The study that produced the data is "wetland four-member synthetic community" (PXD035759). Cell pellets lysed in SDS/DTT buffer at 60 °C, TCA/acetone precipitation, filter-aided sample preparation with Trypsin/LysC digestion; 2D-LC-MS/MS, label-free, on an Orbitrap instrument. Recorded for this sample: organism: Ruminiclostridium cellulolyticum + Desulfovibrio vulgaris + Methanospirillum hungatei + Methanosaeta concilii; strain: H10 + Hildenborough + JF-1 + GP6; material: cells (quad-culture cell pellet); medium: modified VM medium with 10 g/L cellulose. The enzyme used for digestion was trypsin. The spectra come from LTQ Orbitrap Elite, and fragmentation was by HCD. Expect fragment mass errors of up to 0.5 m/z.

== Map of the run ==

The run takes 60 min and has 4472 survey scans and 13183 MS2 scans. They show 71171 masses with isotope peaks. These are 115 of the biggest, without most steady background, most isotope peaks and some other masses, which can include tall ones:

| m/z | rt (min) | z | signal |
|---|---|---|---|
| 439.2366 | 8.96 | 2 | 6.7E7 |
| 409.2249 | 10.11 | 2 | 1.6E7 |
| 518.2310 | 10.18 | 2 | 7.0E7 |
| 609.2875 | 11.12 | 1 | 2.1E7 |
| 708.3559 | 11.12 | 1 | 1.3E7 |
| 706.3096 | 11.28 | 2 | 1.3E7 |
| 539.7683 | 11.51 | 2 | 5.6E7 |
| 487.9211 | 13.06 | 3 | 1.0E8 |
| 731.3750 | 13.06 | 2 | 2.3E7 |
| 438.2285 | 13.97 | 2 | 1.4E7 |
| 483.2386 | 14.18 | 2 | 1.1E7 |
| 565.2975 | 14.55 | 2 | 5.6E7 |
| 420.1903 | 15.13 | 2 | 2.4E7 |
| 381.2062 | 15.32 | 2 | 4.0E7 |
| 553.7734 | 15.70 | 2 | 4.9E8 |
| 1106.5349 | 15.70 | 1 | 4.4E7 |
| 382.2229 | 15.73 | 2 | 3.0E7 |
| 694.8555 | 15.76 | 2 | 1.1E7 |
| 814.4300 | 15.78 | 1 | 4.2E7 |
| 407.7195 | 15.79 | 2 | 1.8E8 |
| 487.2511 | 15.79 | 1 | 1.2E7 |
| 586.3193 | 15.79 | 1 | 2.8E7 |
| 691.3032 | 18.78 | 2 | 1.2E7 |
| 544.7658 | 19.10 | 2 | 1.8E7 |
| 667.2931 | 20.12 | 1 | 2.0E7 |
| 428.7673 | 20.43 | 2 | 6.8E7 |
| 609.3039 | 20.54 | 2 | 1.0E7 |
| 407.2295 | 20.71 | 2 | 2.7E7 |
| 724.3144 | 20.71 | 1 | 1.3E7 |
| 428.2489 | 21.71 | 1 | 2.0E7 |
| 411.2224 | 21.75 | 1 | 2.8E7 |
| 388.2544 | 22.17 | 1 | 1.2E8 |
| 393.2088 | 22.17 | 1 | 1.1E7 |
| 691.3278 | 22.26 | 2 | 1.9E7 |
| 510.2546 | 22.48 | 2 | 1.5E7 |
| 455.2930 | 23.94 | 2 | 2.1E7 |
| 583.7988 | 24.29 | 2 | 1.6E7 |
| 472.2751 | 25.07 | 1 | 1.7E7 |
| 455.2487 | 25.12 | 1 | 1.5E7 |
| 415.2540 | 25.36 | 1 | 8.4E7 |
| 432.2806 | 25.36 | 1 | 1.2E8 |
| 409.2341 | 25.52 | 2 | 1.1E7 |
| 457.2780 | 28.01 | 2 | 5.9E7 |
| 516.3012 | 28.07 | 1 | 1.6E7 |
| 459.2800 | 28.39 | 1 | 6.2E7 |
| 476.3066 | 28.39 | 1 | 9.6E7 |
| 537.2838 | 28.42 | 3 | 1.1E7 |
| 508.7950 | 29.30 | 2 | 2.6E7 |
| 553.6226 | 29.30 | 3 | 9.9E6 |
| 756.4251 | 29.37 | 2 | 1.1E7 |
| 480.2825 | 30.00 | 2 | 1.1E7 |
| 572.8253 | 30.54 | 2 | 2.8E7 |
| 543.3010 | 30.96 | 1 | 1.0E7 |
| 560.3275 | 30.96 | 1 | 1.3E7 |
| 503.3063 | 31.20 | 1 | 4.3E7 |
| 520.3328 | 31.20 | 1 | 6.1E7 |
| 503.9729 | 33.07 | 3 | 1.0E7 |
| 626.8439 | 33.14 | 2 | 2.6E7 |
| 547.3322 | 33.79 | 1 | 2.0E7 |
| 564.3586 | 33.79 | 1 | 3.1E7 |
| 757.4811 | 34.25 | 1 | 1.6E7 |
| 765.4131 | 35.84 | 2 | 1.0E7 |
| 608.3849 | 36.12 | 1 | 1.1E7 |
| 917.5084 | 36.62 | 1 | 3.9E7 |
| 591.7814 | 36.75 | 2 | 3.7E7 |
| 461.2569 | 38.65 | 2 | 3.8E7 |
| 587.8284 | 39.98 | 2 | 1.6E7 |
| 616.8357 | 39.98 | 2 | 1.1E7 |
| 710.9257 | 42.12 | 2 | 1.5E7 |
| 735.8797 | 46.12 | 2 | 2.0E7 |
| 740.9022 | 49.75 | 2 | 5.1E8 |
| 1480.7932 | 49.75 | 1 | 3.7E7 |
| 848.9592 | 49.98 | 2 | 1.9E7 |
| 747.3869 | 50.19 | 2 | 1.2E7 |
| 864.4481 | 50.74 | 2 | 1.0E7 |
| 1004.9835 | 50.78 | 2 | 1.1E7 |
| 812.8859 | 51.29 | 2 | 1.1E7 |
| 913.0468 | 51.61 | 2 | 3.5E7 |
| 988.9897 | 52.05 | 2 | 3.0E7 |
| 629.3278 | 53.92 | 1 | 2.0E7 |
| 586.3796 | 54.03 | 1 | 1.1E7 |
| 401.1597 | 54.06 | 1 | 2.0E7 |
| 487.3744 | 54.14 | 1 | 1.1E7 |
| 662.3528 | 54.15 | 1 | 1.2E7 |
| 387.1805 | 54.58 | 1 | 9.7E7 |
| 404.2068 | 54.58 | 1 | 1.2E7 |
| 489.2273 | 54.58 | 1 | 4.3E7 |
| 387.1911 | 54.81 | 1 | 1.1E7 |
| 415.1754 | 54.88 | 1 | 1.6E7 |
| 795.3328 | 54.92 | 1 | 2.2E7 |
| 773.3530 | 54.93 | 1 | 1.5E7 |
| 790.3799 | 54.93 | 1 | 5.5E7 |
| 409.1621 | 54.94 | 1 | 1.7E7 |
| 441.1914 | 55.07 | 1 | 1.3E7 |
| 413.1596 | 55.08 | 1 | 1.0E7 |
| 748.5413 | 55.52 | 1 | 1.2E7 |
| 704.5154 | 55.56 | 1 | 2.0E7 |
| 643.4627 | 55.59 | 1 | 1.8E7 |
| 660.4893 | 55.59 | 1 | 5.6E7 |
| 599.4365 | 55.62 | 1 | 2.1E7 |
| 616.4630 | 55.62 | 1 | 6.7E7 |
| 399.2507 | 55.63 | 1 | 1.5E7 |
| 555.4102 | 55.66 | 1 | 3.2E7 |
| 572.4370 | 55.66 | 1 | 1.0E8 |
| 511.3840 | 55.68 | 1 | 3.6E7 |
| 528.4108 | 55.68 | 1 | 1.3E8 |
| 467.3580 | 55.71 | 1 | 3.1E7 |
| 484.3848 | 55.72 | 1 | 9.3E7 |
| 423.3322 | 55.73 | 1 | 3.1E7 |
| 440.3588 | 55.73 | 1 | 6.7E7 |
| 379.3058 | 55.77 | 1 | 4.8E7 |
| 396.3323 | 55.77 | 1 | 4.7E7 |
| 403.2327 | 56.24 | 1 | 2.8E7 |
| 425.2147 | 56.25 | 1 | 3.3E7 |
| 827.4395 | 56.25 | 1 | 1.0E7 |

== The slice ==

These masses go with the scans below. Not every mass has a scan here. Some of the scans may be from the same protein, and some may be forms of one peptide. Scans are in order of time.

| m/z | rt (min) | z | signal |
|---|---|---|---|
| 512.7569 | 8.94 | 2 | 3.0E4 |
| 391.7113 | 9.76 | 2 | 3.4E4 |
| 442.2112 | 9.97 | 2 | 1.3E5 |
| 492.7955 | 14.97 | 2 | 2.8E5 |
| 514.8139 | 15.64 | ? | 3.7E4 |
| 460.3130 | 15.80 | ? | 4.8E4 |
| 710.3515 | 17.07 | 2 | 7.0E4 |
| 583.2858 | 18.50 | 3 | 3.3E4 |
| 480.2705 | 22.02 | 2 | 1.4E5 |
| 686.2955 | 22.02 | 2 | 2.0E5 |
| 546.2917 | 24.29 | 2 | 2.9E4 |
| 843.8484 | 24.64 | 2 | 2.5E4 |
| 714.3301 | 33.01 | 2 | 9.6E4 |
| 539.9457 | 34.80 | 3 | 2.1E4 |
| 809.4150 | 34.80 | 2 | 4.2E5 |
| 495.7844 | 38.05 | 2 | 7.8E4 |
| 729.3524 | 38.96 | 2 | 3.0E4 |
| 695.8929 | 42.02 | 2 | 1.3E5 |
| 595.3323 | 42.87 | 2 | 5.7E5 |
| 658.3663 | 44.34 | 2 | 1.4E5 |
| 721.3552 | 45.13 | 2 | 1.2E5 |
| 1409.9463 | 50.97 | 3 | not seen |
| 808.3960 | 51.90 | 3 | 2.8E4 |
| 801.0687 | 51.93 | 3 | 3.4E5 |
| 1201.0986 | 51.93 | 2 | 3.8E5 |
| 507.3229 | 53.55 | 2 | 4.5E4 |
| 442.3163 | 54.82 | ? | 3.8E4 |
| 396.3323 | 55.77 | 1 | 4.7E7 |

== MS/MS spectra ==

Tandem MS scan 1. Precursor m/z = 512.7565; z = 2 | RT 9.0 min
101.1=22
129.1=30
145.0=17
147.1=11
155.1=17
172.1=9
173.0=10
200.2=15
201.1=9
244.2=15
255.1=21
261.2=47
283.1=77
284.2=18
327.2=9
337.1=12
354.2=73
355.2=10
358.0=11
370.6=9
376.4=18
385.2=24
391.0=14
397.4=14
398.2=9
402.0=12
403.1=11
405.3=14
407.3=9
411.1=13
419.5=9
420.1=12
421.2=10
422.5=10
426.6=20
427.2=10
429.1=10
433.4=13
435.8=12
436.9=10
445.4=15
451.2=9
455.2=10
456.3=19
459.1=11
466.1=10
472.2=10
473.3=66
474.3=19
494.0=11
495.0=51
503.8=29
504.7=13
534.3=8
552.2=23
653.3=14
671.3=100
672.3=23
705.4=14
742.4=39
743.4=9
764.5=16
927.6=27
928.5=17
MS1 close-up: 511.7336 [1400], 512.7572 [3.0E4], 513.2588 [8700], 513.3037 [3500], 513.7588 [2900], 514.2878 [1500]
Identified fragments:
y(1) +K	147.1
y(2) +N	261.2
y(4) +PD	473.3
y(6) +PT	671.3
y(7) +A	742.4
y(8)++ +Q	435.8
y(9) +G	927.6
b(2) +PG	155.1
b(3) +Q	283.1
b(4) +A	354.2
b(5) +P	451.2
b(6) +T	552.2
b(8) +PD	764.5
y(1)-H2O	129.1
y(2)-NH3	244.2
y(4)-NH3	456.3
b(4)-NH3	337.1
b(6)-H2O	534.3
a(3)	255.1
p-H2O++	503.8
b(4) 13C	355.2
y(4) 13C	474.3
y(6) 13C	672.3
y(7) 13C	743.4
y(9) 13C	928.5
Match: PGQAPTPDNK
Certainty: firm, 99%

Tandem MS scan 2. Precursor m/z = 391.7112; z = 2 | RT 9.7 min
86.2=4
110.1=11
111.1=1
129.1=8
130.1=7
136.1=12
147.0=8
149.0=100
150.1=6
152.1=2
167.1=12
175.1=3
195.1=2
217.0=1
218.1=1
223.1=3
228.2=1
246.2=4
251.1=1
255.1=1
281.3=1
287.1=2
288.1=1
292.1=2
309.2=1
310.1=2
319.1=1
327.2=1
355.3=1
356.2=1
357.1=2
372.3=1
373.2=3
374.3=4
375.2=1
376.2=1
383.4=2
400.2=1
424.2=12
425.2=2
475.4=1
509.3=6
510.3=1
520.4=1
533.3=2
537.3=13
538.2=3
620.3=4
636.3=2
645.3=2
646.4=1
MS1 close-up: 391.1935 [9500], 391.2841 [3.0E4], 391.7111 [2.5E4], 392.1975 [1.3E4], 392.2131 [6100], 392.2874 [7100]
Identified fragments:
y(1) +K	147.0
y(2) +V	246.2
y(6)	645.3
b(3) +HGD	310.1
b(4) +N	424.2
b(5) +I	537.3
y(1)-H2O	129.1
a(2)	167.1
a(5)	509.3
immonium L/I	86.2
b(4) 13C	425.2
b(5) 13C	538.2
y(6) 13C	646.4
Match: HGDNIVK
Certainty: good, 85%
Also possible: something unlisted [speculative, 15%]

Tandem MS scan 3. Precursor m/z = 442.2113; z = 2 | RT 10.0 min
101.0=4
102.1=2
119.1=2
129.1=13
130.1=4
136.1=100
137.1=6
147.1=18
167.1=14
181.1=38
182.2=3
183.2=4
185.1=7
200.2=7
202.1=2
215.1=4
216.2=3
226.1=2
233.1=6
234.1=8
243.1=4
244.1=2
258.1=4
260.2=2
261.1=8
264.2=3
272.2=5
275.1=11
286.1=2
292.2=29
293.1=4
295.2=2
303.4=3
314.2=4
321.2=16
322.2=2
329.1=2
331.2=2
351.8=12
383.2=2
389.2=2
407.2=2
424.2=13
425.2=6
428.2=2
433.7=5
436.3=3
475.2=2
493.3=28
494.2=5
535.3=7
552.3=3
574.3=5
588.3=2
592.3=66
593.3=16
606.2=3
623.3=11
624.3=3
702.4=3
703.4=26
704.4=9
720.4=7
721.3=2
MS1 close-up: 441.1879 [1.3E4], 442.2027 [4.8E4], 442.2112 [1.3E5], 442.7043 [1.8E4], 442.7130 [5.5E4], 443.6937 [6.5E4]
Identified fragments:
y(1) +K	147.1
y(2) +S	234.1
y(3) +S	321.2
y(4) +D	436.3
y(5) +G	493.3
y(6) +V	592.3
b(2) +YQ	292.2
y(1)-H2O	129.1
y(5)-H2O	475.2
y(6)-H2O	574.3
y(7)-H2O	702.4
y(7)-NH3	703.4
y(7)-H2O++	351.8
b(2)-NH3	275.1
a(2)	264.2
a(5)	535.3
y(5) 13C	494.2
y(6) 13C	593.3
y(7)-NH3 13C	704.4
Match: YQVGDSSK
Certainty: firm, 99%

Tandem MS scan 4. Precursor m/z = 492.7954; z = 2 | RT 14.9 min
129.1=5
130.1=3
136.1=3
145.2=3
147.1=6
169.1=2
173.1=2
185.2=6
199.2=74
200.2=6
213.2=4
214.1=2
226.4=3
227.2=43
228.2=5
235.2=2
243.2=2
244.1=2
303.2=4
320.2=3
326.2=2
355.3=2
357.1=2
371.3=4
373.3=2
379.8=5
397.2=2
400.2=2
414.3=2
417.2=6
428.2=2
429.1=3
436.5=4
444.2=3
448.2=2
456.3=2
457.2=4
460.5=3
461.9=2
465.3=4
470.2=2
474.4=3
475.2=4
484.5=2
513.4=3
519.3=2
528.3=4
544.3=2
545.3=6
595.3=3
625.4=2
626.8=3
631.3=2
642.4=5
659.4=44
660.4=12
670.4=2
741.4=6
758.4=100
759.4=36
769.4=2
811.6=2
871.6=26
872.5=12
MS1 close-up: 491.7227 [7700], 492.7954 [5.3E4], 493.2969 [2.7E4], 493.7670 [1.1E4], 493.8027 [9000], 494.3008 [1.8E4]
Identified fragments:
y(1) +K	147.1
y(3) +GV	303.2
y(4) +N	417.2
y(5) +Q	545.3
y(6) +N	659.4
y(7) +V	758.4
y(8) +L	871.6
b(2) +IL	227.2
b(3) +V	326.2
y(1)-H2O	129.1
y(4)-NH3	400.2
y(5)-NH3	528.3
y(6)-NH3	642.4
y(7)-NH3	741.4
a(2)	199.2
y(6) 13C	660.4
y(7) 13C	759.4
y(8) 13C	872.5
Match: ILVNQNGVK
Certainty: firm, 99%

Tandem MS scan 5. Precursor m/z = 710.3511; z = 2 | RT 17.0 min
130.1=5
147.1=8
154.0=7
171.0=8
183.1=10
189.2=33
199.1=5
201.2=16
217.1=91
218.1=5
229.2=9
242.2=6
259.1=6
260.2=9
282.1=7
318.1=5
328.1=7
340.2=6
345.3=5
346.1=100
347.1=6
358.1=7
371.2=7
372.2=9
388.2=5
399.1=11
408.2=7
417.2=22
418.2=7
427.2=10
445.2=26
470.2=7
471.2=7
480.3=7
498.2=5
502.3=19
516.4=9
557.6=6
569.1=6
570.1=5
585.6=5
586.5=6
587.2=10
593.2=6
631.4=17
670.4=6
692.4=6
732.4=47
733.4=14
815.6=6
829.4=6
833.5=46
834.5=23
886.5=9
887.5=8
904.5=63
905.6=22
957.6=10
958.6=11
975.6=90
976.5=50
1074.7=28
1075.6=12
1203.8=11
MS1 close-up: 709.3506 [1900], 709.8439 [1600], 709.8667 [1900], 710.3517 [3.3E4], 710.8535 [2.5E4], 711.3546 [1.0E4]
Identified fragments:
y(1) +K	147.1
y(5)	502.3
y(10)	975.6
b(2) +SI	201.2
b(6)	631.4
y(1)-NH3	130.1
y(10)-NH3	958.6
b(2)-H2O	183.1
b(4)-H2O	427.2
a(4)	417.2
a(5)	516.4
a(7)	732.4
b(4) or y(4)	445.2
y(10) 13C	976.5
Match: SIEDVSEGTGQVAK
Certainty: fair, 75%
Also possible: something unlisted [speculative, 25%]

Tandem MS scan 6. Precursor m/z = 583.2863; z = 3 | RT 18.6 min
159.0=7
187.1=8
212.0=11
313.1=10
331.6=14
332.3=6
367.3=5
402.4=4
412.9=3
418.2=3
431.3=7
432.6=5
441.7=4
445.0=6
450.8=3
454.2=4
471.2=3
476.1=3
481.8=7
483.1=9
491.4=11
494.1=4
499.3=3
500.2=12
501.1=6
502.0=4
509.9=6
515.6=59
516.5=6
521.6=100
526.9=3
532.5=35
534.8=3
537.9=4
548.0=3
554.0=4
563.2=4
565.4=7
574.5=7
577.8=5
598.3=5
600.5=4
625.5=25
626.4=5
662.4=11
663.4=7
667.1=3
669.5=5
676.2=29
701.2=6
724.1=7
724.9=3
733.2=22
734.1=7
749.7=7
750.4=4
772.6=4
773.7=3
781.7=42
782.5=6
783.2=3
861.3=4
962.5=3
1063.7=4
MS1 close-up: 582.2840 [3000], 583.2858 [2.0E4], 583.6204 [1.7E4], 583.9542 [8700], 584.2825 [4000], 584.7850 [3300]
Identified fragments: none made
Match: unknown

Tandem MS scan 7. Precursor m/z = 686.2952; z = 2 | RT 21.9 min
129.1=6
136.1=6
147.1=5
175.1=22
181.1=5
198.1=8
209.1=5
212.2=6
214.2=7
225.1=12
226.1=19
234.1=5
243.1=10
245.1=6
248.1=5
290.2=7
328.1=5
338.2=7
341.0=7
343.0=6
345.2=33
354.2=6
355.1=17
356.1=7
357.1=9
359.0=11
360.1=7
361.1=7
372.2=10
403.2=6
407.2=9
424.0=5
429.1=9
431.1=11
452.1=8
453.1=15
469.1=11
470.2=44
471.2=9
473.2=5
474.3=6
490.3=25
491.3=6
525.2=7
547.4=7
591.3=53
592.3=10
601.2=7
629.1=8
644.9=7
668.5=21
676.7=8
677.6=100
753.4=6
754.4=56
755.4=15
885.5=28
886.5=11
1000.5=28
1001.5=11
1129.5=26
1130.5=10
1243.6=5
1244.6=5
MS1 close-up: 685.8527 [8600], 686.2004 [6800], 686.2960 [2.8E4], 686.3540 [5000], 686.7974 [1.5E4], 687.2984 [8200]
Identified fragments:
y(1) +R	175.1
y(2) +D	290.2
y(3) +I	403.2
y(4) +S	490.3
y(5) +T	591.3
y(6) +Y	754.4
y(7) +M	885.5
y(8) +D	1000.5
y(9) +E	1129.5
y(10) +N	1243.6
b(2) +QN	243.1
b(3) +E	372.2
y(4)-NH3	473.2
b(2)-H2O	225.1
b(2)-NH3	226.1
b(3)-H2O	354.2
b(3)-NH3	355.1
b(4)-H2O	469.1
b(4)-NH3	470.2
b(5)-NH3	601.2
p-H2O++	677.6
immonium Y	136.1
b(4)-NH3 13C	471.2
y(4) 13C	491.3
y(5) 13C	592.3
y(6) 13C	755.4
y(7) 13C	886.5
y(8) 13C	1001.5
y(9) 13C	1130.5
Match: QNEDMYTSIDR
Certainty: firm, 99%

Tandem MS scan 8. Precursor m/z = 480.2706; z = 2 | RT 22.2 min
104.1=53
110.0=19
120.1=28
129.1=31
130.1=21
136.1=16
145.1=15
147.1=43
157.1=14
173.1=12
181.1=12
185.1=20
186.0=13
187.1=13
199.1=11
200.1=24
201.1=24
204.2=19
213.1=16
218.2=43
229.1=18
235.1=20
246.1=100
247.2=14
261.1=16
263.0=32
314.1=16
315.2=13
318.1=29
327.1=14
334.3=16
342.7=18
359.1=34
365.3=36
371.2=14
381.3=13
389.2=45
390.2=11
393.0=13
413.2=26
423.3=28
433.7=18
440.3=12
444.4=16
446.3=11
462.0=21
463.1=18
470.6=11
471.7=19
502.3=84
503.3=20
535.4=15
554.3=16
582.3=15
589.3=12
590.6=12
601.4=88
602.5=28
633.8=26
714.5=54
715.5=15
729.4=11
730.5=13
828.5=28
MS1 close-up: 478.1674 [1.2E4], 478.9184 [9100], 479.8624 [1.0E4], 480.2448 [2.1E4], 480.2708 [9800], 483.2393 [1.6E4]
Identified fragments:
y(1) +K	147.1
y(2) +G	204.2
y(3) +G	261.1
y(4) +G	318.1
y(5) +A	389.2
y(6) +I	502.3
y(7) +V	601.4
y(8) +I	714.5
y(9) +N	828.5
b(2) +MN	246.1
b(3) +I	359.1
y(1)-H2O	129.1
b(2)-NH3	229.1
b(4)-H2O	440.3
b(5)-NH3	554.3
a(2)	218.2
y(5) 13C	390.2
y(6) 13C	503.3
y(7) 13C	602.5
y(8) 13C	715.5
Match: MNIVIAGGGK
Certainty: firm, 99%

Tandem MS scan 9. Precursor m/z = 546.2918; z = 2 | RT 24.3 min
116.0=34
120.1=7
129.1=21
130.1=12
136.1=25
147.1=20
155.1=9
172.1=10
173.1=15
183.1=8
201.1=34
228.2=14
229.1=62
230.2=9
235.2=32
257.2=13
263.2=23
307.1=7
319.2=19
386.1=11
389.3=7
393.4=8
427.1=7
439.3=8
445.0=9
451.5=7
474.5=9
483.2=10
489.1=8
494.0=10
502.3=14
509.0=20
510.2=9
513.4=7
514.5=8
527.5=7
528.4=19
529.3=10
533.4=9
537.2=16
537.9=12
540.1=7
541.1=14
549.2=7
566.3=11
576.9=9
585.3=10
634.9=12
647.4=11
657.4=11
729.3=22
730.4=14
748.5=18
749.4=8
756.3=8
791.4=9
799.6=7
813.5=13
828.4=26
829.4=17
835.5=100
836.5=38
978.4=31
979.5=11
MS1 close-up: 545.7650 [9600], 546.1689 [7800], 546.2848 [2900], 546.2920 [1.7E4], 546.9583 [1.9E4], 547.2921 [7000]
Identified fragments: none made
Match: no confident match

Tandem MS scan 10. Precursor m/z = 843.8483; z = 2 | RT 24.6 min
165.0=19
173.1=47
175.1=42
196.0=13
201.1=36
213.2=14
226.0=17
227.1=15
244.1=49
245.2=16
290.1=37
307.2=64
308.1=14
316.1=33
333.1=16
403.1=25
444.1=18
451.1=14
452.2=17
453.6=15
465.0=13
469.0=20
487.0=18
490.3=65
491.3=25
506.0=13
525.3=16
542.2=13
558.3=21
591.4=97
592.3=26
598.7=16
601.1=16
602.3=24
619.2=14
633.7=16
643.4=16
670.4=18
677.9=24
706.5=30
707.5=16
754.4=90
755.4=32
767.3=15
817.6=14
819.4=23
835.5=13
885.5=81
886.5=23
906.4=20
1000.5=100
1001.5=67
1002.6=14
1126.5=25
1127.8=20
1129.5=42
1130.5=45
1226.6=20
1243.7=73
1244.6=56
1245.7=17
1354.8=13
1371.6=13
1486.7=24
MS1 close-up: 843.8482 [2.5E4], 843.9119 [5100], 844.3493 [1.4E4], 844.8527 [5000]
Compared with scan 7, this peptide measures about 315.11 Da heavier. Shared peaks include that scan's y(3), y(4), y(5), y(6), y(7), y(8), y(9) and y(10). Moved by the same mass: that scan's b(2) to 558.3 (b(5) here).
Identified fragments:
y(1) +R	175.1
y(2) +D	290.1
y(3) +I	403.1
y(4) +S	490.3
y(5) +T	591.4
y(6) +Y	754.4
y(7) +M	885.5
y(8) +D	1000.5
y(9) +E	1129.5
y(10) +N	1243.7
y(11) +Q	1371.6
y(12) +D	1486.7
b(2) +AE	201.1
b(3) +D	316.1
b(4) +Q	444.1
b(5) +N	558.3
y(10)-NH3	1226.6
b(6)-NH3	670.4
a(2)	173.1
y(4) 13C	491.3
y(5) 13C	592.3
y(6) 13C	755.4
y(7) 13C	886.5
y(8) 13C	1001.5
y(10) 13C	1244.6
Match: AEDQNEDMYTSIDR
Certainty: firm, 99%

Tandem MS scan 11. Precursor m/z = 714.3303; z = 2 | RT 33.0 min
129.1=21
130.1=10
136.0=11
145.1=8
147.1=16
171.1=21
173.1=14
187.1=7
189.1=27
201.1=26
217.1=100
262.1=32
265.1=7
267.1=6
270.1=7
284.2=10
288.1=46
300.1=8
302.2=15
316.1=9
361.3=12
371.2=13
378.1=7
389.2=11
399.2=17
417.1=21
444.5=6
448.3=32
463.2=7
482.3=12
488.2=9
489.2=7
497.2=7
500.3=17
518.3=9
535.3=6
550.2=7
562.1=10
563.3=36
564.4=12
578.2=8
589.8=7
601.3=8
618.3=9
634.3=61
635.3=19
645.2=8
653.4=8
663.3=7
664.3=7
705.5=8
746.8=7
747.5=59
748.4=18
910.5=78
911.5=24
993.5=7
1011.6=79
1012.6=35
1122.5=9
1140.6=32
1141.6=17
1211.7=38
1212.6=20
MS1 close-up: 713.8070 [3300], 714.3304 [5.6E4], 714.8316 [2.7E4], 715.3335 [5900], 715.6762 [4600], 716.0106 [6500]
Identified fragments:
y(1) +K	147.1
y(2) +D	262.1
y(3) +V	361.3
y(4) +S	448.3
y(5) +D	563.3
y(6) +A	634.3
y(7) +L	747.5
y(8) +Y	910.5
y(9) +T	1011.6
y(10) +E	1140.6
y(11) +A	1211.7
b(2) +TD	217.1
b(3) +A	288.1
b(4) +E	417.1
b(5) +T	518.3
y(1)-H2O	129.1
y(9)-H2O	993.5
y(9)-H2O++	497.2
y(10)-H2O	1122.5
b(3)-H2O	270.1
b(4)-H2O	399.2
b(5)-H2O	500.3
b(6)-H2O	663.3
a(2)	189.1
a(4)	389.2
p-H2O++	705.5
immonium Y	136.0
y(5) 13C	564.4
y(6) 13C	635.3
y(7) 13C	748.4
y(8) 13C	911.5
y(9) 13C	1012.6
y(10) 13C	1141.6
y(11) 13C	1212.6
Match: TDAETYLADSVDK
Certainty: firm, 99%

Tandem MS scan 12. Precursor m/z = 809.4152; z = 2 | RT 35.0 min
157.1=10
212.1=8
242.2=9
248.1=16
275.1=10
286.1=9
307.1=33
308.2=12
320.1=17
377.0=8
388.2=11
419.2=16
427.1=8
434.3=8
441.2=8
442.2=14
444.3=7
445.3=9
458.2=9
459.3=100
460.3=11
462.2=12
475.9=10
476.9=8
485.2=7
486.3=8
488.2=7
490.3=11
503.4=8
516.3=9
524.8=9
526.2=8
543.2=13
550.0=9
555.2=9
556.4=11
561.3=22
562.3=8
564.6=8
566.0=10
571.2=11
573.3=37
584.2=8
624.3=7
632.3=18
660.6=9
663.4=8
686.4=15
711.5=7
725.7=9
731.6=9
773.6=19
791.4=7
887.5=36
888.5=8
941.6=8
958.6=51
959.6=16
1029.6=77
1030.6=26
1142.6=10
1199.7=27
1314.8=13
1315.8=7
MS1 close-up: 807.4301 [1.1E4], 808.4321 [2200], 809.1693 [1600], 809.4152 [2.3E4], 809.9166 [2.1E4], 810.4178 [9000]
Identified fragments:
y(2) +TK	248.1
y(4) +PN	459.3
y(5) +N	573.3
y(6) +I	686.4
y(7) +S	773.6
y(8) +N	887.5
y(8)++	444.3
y(9) +A	958.6
y(10) +A	1029.6
y(11) +L	1142.6
y(12) +G	1199.7
y(13) +D	1314.8
b(2) +VG	157.1
b(4) +FD	419.2
y(4)-H2O	441.2
y(4)-NH3	442.2
y(5)-H2O	555.2
y(9)-NH3	941.6
b(3)-H2O	286.1
b(5)-H2O	458.2
a(6)	561.3
a(7)	632.3
y(4) 13C	460.3
y(8) 13C	888.5
y(9) 13C	959.6
y(10) 13C	1030.6
y(13) 13C	1315.8
Match: VGFDGLAANSINPNTK
Certainty: firm, 99%

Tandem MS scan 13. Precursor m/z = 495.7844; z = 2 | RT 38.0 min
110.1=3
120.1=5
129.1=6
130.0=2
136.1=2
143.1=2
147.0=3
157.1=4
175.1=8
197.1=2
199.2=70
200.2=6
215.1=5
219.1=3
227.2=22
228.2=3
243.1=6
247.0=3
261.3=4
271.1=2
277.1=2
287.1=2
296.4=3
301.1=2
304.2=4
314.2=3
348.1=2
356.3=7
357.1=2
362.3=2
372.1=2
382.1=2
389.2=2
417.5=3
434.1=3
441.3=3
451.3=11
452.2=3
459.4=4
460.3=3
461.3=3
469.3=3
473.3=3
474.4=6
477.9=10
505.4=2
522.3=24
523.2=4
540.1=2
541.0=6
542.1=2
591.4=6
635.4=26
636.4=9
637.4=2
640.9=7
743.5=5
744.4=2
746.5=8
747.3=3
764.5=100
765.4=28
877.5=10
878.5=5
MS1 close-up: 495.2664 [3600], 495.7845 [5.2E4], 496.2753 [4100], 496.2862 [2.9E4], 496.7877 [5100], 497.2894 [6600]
Identified fragments:
y(1) +R	175.1
y(2) +E	304.2
y(3) +F	451.3
y(4) +A	522.3
y(5) +L	635.4
y(6) +E	764.5
y(7) +I	877.5
b(2) +LI	227.2
b(3) +E	356.3
b(4) +L	469.3
y(1)-H2O	157.1
y(2)-NH3	287.1
y(6)-H2O	746.5
a(2)	199.2
immonium F	120.1
b(3) 13C	357.1
y(3) 13C	452.2
y(4) 13C	523.2
y(5) 13C	636.4
y(6) 13C	765.4
y(7) 13C	878.5
Match: LIELAFER
Certainty: firm, 99%

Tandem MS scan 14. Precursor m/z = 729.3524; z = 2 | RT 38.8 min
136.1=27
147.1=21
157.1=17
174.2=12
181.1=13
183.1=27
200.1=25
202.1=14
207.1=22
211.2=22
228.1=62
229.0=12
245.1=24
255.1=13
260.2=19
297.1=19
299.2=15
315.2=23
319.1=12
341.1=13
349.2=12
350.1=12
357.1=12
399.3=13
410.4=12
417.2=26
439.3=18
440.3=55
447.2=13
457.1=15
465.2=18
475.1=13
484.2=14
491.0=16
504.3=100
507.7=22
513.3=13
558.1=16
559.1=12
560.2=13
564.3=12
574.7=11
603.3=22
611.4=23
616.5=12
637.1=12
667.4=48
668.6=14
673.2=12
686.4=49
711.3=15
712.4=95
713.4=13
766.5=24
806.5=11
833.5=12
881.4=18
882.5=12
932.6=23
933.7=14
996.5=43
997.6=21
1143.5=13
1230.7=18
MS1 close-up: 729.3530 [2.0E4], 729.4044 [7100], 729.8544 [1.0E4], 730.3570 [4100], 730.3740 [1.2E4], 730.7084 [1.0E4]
Identified fragments:
y(1) +K	147.1
y(2) +L	260.2
y(4) +PM(ox)	504.3
y(5) +Y	667.4
y(6) +V	766.5
y(7) +D	881.4
y(8) +D	996.5
y(9) +F	1143.5
y(10) +S	1230.7
b(2) +LN	228.1
b(3) +S	315.2
b(2)-NH3	211.2
b(3)-H2O	297.1
b(5)-NH3	560.2
immonium Y	136.1
y(5) 13C	668.6
y(7) 13C	882.5
y(8) 13C	997.6
Match: LNSFDDVYPM(ox)LK
Certainty: firm, 99%

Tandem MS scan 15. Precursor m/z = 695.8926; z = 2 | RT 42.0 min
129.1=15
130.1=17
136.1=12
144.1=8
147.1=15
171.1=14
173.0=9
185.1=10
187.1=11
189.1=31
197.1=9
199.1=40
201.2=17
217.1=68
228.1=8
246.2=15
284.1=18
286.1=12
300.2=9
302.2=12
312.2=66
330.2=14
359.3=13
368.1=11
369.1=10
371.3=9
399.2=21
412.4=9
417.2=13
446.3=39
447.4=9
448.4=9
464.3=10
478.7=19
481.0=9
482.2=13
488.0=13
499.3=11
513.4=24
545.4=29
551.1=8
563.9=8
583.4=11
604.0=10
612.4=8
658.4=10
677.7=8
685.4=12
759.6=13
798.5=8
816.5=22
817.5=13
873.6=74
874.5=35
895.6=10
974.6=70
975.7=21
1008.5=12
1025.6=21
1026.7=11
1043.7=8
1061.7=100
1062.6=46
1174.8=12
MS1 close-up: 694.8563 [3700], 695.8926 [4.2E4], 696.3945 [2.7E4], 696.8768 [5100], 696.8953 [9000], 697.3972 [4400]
Identified fragments:
y(1) +K	147.1
y(2) +V	246.2
y(3) +L	359.3
y(4) +S	446.3
y(5) +V	545.4
y(6) +I	658.4
y(7) +T	759.6
y(8) +G	816.5
y(9) +G	873.6
y(10) +T	974.6
y(10)++	488.0
y(11) +S	1061.7
y(12) +L	1174.8
b(2) +DT	217.1
b(3) +L	330.2
b(4) +S	417.2
y(1)-H2O	129.1
y(1)-NH3	130.1
y(2)-H2O	228.1
y(8)-H2O	798.5
y(11)-H2O	1043.7
b(2)-H2O	199.1
b(3)-H2O	312.2
b(4)-H2O	399.2
a(2)	189.1
a(3)	302.2
y(4) 13C	447.4
y(8) 13C	817.5
y(9) 13C	874.5
y(10) 13C	975.7
y(11) 13C	1062.6
Match: DTLSTGGTIVSLVK
Certainty: firm, 99%

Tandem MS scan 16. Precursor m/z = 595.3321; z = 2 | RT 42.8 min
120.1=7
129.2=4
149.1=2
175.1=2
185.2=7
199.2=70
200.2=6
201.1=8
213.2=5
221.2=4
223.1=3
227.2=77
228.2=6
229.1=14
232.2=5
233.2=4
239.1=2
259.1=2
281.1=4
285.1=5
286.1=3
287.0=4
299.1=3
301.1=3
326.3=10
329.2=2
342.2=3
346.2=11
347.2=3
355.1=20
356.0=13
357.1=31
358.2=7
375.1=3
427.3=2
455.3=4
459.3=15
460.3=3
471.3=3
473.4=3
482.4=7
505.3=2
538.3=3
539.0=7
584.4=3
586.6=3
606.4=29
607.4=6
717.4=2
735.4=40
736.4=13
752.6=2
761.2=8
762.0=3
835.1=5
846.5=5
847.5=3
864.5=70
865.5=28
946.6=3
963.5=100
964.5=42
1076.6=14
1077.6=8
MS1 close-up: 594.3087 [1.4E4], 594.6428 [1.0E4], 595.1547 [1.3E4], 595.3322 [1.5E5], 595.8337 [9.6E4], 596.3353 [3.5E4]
Identified fragments:
y(1) +R	175.1
y(2) +G	232.2
y(3) +N	346.2
y(4) +I	459.3
y(5) +F	606.4
y(6) +E	735.4
y(7) +E	864.5
y(8) +V	963.5
y(8)++	482.4
y(9) +L	1076.6
b(2) +IL	227.2
b(3) +V	326.3
b(4) +E	455.3
b(5) +E	584.4
y(3)-NH3	329.2
y(6)-H2O	717.4
y(7)-H2O	846.5
y(8)-NH3	946.6
a(2)	199.2
a(4)	427.3
immonium F	120.1
y(4) 13C	460.3
y(5) 13C	607.4
y(6) 13C	736.4
y(7) 13C	865.5
y(8) 13C	964.5
y(9) 13C	1077.6
Match: ILVEEFINGR
Certainty: firm, 99%

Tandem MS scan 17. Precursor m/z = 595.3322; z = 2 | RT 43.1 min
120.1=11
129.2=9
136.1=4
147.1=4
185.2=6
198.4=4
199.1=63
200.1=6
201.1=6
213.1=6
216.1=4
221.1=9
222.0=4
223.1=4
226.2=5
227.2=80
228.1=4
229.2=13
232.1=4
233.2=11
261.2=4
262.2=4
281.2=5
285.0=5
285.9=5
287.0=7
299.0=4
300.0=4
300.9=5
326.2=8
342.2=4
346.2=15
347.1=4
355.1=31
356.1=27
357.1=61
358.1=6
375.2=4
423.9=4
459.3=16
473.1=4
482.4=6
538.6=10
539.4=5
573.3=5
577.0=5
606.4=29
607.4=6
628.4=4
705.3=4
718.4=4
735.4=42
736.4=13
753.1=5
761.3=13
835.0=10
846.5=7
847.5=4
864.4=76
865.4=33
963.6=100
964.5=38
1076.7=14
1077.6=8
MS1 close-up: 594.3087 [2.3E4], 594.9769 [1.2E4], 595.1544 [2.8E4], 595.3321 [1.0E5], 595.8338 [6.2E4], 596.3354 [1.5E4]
The same precursor as scan 16 and at about the same time. Shared peaks include that scan's y(3), y(4), y(5), y(6), y(7), y(8), y(8)++ and y(9).
Identified fragments:
y(2) +GR	232.1
y(3) +N	346.2
y(4) +I	459.3
y(5) +F	606.4
y(6) +E	735.4
y(7) +E	864.4
y(8) +V	963.6
y(8)++	482.4
y(9) +L	1076.7
b(2) +IL	227.2
b(3) +V	326.2
y(6)-NH3	718.4
y(7)-H2O	846.5
a(2)	199.1
immonium F	120.1
y(5) 13C	607.4
y(6) 13C	736.4
y(7) 13C	865.4
y(8) 13C	964.5
y(9) 13C	1077.6
Match: ILVEEFINGR
Certainty: firm, 99%

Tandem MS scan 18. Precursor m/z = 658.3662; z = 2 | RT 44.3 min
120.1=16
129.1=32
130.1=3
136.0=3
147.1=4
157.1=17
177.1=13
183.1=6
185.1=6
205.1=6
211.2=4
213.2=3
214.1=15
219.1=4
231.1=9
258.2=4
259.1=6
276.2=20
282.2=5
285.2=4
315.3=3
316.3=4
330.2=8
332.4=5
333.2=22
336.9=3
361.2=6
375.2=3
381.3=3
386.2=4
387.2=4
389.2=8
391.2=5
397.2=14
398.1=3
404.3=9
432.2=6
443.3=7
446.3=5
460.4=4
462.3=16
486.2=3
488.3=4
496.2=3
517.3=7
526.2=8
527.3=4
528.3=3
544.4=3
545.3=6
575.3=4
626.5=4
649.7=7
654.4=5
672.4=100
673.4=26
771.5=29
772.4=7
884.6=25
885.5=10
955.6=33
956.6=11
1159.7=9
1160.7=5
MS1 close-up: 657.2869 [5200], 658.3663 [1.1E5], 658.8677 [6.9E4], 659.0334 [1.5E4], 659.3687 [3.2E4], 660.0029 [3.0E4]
Identified fragments:
y(1) +K	147.1
y(2) +E	276.2
y(3) +D	391.2
y(4) +A	462.3
y(5) +I	575.3
y(6) +P	672.4
y(6)++	336.9
y(7) +V	771.5
y(7)++	386.2
y(8) +L	884.6
y(9) +A	955.6
y(11) +GF	1159.7
b(2) +GV	157.1
b(3) +G	214.1
b(4) +F	361.2
b(5) +A	432.2
b(6) +L	545.3
y(2)-H2O	258.2
y(2)-NH3	259.1
y(6)-H2O	654.4
b(7)-H2O	626.5
a(2)	129.1
a(4)	333.2
a(5)	404.3
a(6)	517.3
immonium F	120.1
y(6) 13C	673.4
y(7) 13C	772.4
y(8) 13C	885.5
y(9) 13C	956.6
y(11) 13C	1160.7
Match: GVGFALVPIADEK
Certainty: firm, 99%

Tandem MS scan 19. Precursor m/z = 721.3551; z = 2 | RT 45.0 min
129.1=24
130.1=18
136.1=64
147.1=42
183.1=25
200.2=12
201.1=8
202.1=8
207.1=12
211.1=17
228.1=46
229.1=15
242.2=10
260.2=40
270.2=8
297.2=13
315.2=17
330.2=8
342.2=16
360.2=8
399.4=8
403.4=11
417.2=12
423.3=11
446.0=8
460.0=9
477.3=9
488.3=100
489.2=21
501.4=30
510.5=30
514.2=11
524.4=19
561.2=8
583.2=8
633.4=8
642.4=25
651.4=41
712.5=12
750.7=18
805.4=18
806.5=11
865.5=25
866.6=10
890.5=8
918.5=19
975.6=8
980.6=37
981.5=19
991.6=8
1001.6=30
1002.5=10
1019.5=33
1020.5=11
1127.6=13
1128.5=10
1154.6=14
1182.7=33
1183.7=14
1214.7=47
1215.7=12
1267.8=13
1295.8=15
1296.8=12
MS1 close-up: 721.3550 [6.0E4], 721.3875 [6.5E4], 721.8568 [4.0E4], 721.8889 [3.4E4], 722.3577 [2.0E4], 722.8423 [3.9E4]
Against scan 14, the neutral mass is about 15.99 Da lighter. The peaks in common include scan 14's b(2), b(3), y(1) and y(2). Shifted by that mass: that scan's y(4) to 488.3, y(5) to 651.4, y(7) to 865.5, y(8) to 980.6, y(9) to 1127.6.
Identified fragments:
y(1) +K	147.1
y(2) +L	260.2
y(4) +PM	488.3
y(5) +Y	651.4
y(7) +DV	865.5
y(8) +D	980.6
y(9) +F	1127.6
y(10) +S	1214.7
b(2) +LN	228.1
b(3) +S	315.2
b(10)	1182.7
y(1)-H2O	129.1
y(2)-H2O	242.2
y(5)-H2O	633.4
b(2)-NH3	211.1
b(3)-H2O	297.2
a(2)	200.2
p-H2O++	712.5
immonium Y	136.1
y(4) 13C	489.2
y(7) 13C	866.6
y(8) 13C	981.5
y(9) 13C	1128.5
b(10) 13C	1183.7
y(10) 13C	1215.7
Match: LNSFDDVYPMLK
Certainty: firm, 99%

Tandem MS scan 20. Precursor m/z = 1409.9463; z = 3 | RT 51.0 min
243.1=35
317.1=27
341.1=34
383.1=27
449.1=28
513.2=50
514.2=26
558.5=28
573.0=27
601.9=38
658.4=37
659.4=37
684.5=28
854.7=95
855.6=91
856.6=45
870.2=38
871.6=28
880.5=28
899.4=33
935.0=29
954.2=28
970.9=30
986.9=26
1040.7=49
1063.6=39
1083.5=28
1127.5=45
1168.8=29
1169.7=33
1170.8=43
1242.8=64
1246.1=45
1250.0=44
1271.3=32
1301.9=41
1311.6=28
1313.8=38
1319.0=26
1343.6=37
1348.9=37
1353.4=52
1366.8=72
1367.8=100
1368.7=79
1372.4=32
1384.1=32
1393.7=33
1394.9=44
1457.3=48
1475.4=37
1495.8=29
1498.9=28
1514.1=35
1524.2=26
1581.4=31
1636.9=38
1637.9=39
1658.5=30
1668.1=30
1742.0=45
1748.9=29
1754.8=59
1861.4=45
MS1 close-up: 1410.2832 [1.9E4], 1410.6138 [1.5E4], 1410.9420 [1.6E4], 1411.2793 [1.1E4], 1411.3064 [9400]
Identified fragments: none made
Match: no confident match

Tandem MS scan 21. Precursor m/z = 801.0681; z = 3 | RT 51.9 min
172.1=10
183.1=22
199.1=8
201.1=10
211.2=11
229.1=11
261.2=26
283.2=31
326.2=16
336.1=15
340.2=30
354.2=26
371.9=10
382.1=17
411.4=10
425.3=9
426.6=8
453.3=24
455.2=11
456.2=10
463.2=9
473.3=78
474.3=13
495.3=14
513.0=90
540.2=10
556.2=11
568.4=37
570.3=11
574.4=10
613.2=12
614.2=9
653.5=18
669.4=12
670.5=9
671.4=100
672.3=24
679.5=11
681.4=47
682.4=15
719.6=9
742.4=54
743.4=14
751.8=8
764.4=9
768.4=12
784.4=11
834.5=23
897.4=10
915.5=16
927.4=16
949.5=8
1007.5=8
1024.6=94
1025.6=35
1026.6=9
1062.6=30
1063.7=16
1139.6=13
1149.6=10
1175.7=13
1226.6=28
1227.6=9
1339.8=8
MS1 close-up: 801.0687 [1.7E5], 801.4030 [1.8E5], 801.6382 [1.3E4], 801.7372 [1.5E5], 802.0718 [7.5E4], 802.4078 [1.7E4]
Compared with scan 1, this peptide measures about 1376.68 Da heavier. Shared peaks include scan 1's y(2), y(4), y(6), y(7) and y(9).
Identified fragments:
y(2) +NK	261.2
y(4) +PD	473.3
y(5) +T	574.4
y(6) +P	671.4
y(7) +A	742.4
y(7)++	371.9
y(9) +GQ	927.4
y(10) +P	1024.6
y(10)++	513.0
y(11) +D	1139.6
y(11)++	570.3
y(12) +S	1226.6
y(13) +I	1339.8
b(2) +LD	229.1
b(3) +P	326.2
b(5) +IE	568.4
b(6) +I	681.4
b(7) +S	768.4
b(8) +F	915.5
b(9) +F	1062.6
b(10) +I	1175.7
y(4)-H2O	455.2
y(10)-NH3	1007.5
b(2)-H2O	211.2
b(8)-H2O	897.4
a(2)	201.1
y(4) 13C	474.3
y(6) 13C	672.3
b(6) 13C	682.4
y(7) 13C	743.4
y(10) 13C	1025.6
b(9) 13C	1063.7
y(12) 13C	1227.6
Match: LDPIEISFFISDPGQAPTPDNK
Certainty: firm, 99%

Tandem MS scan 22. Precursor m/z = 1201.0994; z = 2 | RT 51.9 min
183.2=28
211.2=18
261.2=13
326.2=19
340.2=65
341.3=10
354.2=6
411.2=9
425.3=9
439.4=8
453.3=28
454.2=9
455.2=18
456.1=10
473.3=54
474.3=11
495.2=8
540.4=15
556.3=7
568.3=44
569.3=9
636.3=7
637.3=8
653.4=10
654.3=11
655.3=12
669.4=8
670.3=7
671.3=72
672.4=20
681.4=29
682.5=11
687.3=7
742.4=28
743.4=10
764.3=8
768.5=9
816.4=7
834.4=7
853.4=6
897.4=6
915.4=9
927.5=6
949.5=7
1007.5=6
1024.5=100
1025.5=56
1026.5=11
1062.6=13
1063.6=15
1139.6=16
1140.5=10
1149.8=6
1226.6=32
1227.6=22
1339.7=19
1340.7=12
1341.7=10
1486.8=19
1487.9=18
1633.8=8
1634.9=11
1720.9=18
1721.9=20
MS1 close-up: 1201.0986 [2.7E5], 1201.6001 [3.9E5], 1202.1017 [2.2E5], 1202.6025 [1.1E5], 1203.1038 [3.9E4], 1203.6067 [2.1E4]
Same neutral mass as scan 21, at another charge and at about the same time. Recurring here: scan 21's y(4), y(6), y(7), y(9), y(10), y(11), y(12) and y(13).
Identified fragments:
y(2) +NK	261.2
y(4) +PD	473.3
y(6) +PT	671.3
y(7) +A	742.4
y(9) +GQ	927.5
y(10) +P	1024.5
y(11) +D	1139.6
y(12) +S	1226.6
y(13) +I	1339.7
y(14) +F	1486.8
y(15) +F	1633.8
y(16) +S	1720.9
b(3) +LDP	326.2
b(4) +I	439.4
b(5) +E	568.3
b(6) +I	681.4
b(7) +S	768.5
b(8) +F	915.4
b(9) +F	1062.6
y(4)-H2O	455.2
y(5)-H2O	556.3
y(6)-NH3	654.3
y(8)-NH3	853.4
y(10)-NH3	1007.5
b(2)-H2O	211.2
b(8)-H2O	897.4
a(4)	411.2
a(5)	540.4
y(6)-H2O or a(6)	653.4
y(4) 13C	474.3
b(5) 13C	569.3
y(6) 13C	672.4
b(6) 13C	682.5
y(7) 13C	743.4
y(10) 13C	1025.5
y(11) 13C	1140.5
y(12) 13C	1227.6
y(13) 13C	1340.7
y(14) 13C	1487.9
y(16) 13C	1721.9
Match: LDPIEISFFISDPGQAPTPDNK
Certainty: firm, 99%

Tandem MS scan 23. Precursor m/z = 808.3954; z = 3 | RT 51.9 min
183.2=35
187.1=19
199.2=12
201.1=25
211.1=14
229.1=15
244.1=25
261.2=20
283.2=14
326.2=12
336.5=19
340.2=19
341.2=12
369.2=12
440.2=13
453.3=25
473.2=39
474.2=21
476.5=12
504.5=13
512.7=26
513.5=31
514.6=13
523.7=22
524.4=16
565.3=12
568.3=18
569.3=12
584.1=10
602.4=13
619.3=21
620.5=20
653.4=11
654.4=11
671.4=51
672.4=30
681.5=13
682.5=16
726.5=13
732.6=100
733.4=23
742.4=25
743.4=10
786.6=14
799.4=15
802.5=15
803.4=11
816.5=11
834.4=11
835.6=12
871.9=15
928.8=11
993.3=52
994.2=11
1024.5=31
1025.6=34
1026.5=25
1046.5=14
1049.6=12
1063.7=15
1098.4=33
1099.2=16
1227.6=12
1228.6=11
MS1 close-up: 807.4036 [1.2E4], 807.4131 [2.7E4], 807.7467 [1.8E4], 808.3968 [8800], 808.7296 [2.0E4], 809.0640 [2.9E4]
Identified fragments:
y(2) +NK	261.2
y(4) +PD	473.2
y(6) +PT	671.4
y(7) +A	742.4
y(10) +PGQ	1024.5
y(16)++	871.9
y(18)++ +EI	993.3
y(19)++ +I	1049.6
y(20)++ +P	1098.4
b(2) +LD	229.1
b(3) +P	326.2
b(5) +IE	568.3
y(2)-NH3	244.1
b(2)-H2O	211.1
a(2)	201.1
y(6)-H2O or a(6)	653.4
y(13)++ or b(6)	681.5
p-H2O+++	802.5
y(7) 13C	743.4
Match: LDPIEISFFISDPGQAPTPDNK and a sodium ion in place of a proton (+21.982 Da), position not fixed by the fragments
Certainty: tentative, 40%
Also possible: something unlisted [tentative, 60%]

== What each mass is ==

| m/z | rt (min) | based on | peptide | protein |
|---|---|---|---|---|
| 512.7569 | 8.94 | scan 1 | PGQAPTPDNK | Extracellular solute-binding protein family 1 (B8I4I4) |
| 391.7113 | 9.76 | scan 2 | HGDNIVK | Extracellular solute-binding protein family 1 (B8I622) |
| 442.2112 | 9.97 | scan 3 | YQVGDSSK | ddl |
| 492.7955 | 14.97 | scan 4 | ILVNQNGVK | Phosphoribosyltransferase (B8I5Y1) |
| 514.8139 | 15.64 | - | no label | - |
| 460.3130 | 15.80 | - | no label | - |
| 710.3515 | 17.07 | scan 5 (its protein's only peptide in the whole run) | SIEDVSEGTGQVAK (uncertain) | Methyl-accepting chemotaxis sensory transducer (Q2FP12), if the peptide is right (rests on one peptide) |
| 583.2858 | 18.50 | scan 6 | no label | - |
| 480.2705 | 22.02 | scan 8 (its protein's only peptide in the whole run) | MNIVIAGGGK | Trk system potassium uptake protein TrkA (B8I3Z4) (rests on one peptide) |
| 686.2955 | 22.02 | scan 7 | QNEDMYTSIDR | hpf |
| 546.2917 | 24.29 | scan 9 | no label | - |
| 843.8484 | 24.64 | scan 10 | AEDQNEDMYTSIDR | hpf |
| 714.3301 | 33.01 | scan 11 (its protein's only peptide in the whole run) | TDAETYLADSVDK | dnaK (rests on one peptide) |
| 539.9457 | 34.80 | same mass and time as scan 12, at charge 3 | VGFDGLAANSINPNTK | Extracellular solute-binding protein family 1 (B8I622) |
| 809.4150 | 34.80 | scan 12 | VGFDGLAANSINPNTK | Extracellular solute-binding protein family 1 (B8I622) |
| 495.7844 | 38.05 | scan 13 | LIELAFER | ddl |
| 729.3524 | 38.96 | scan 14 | LNSFDDVYPM(ox)LK | Extracellular solute-binding protein family 1 (B8I622) |
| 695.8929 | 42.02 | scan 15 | DTLSTGGTIVSLVK | Phosphoribosyltransferase (B8I5Y1) |
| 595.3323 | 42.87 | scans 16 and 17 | ILVEEFINGR | ddl |
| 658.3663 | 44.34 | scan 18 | GVGFALVPIADEK | Extracellular solute-binding protein family 1 (B8I622) |
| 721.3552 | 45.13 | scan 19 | LNSFDDVYPMLK | Extracellular solute-binding protein family 1 (B8I622) |
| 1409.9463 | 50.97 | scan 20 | no label | - |
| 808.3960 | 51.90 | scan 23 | LDPIEISFFISDPGQAPTPDNK plus a sodium ion in place of a proton (+21.982 Da), site not determined (only a guess) | Extracellular solute-binding protein family 1 (B8I4I4), if the peptide is right |
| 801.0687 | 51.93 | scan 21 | LDPIEISFFISDPGQAPTPDNK | Extracellular solute-binding protein family 1 (B8I4I4) |
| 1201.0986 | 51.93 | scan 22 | LDPIEISFFISDPGQAPTPDNK | Extracellular solute-binding protein family 1 (B8I4I4) |
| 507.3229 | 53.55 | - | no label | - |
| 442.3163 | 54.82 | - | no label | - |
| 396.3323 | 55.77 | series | likely a PEG-type polymer or detergent, in a series 44.026 Da apart in neutral mass | - |

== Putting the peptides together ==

- Scans 1, 21 and 22: 2 peptides of Extracellular solute-binding protein family 1 (Ccel_0150, B8I4I4). These scans cover residues 52-73 of its 567 residues. Scan 23 may belong here too.
- Scans 2, 12, 14, 18 and 19: 4 peptides of Extracellular solute-binding protein family 1 (Ccel_2458, B8I622). These scans cover residues 140-146, 201-212, 340-352 and 444-459 of its 588 residues.
- Scans 3, 13, 16 and 17: 3 peptides of D-alanine--D-alanine ligase (ddl, B8I590). These scans cover residues 226-235, 268-275 and 356-363 of its 376 residues.
- Scans 4 and 15: 2 peptides of Phosphoribosyltransferase (Ccel_0414, B8I5Y1). These scans cover residues 122-135 and 176-184 of its 187 residues.
- Scans 7 and 10: 2 peptides of Ribosome hibernation promoting factor (hpf, B8I5T8). These scans cover residues 63-76 of its 176 residues.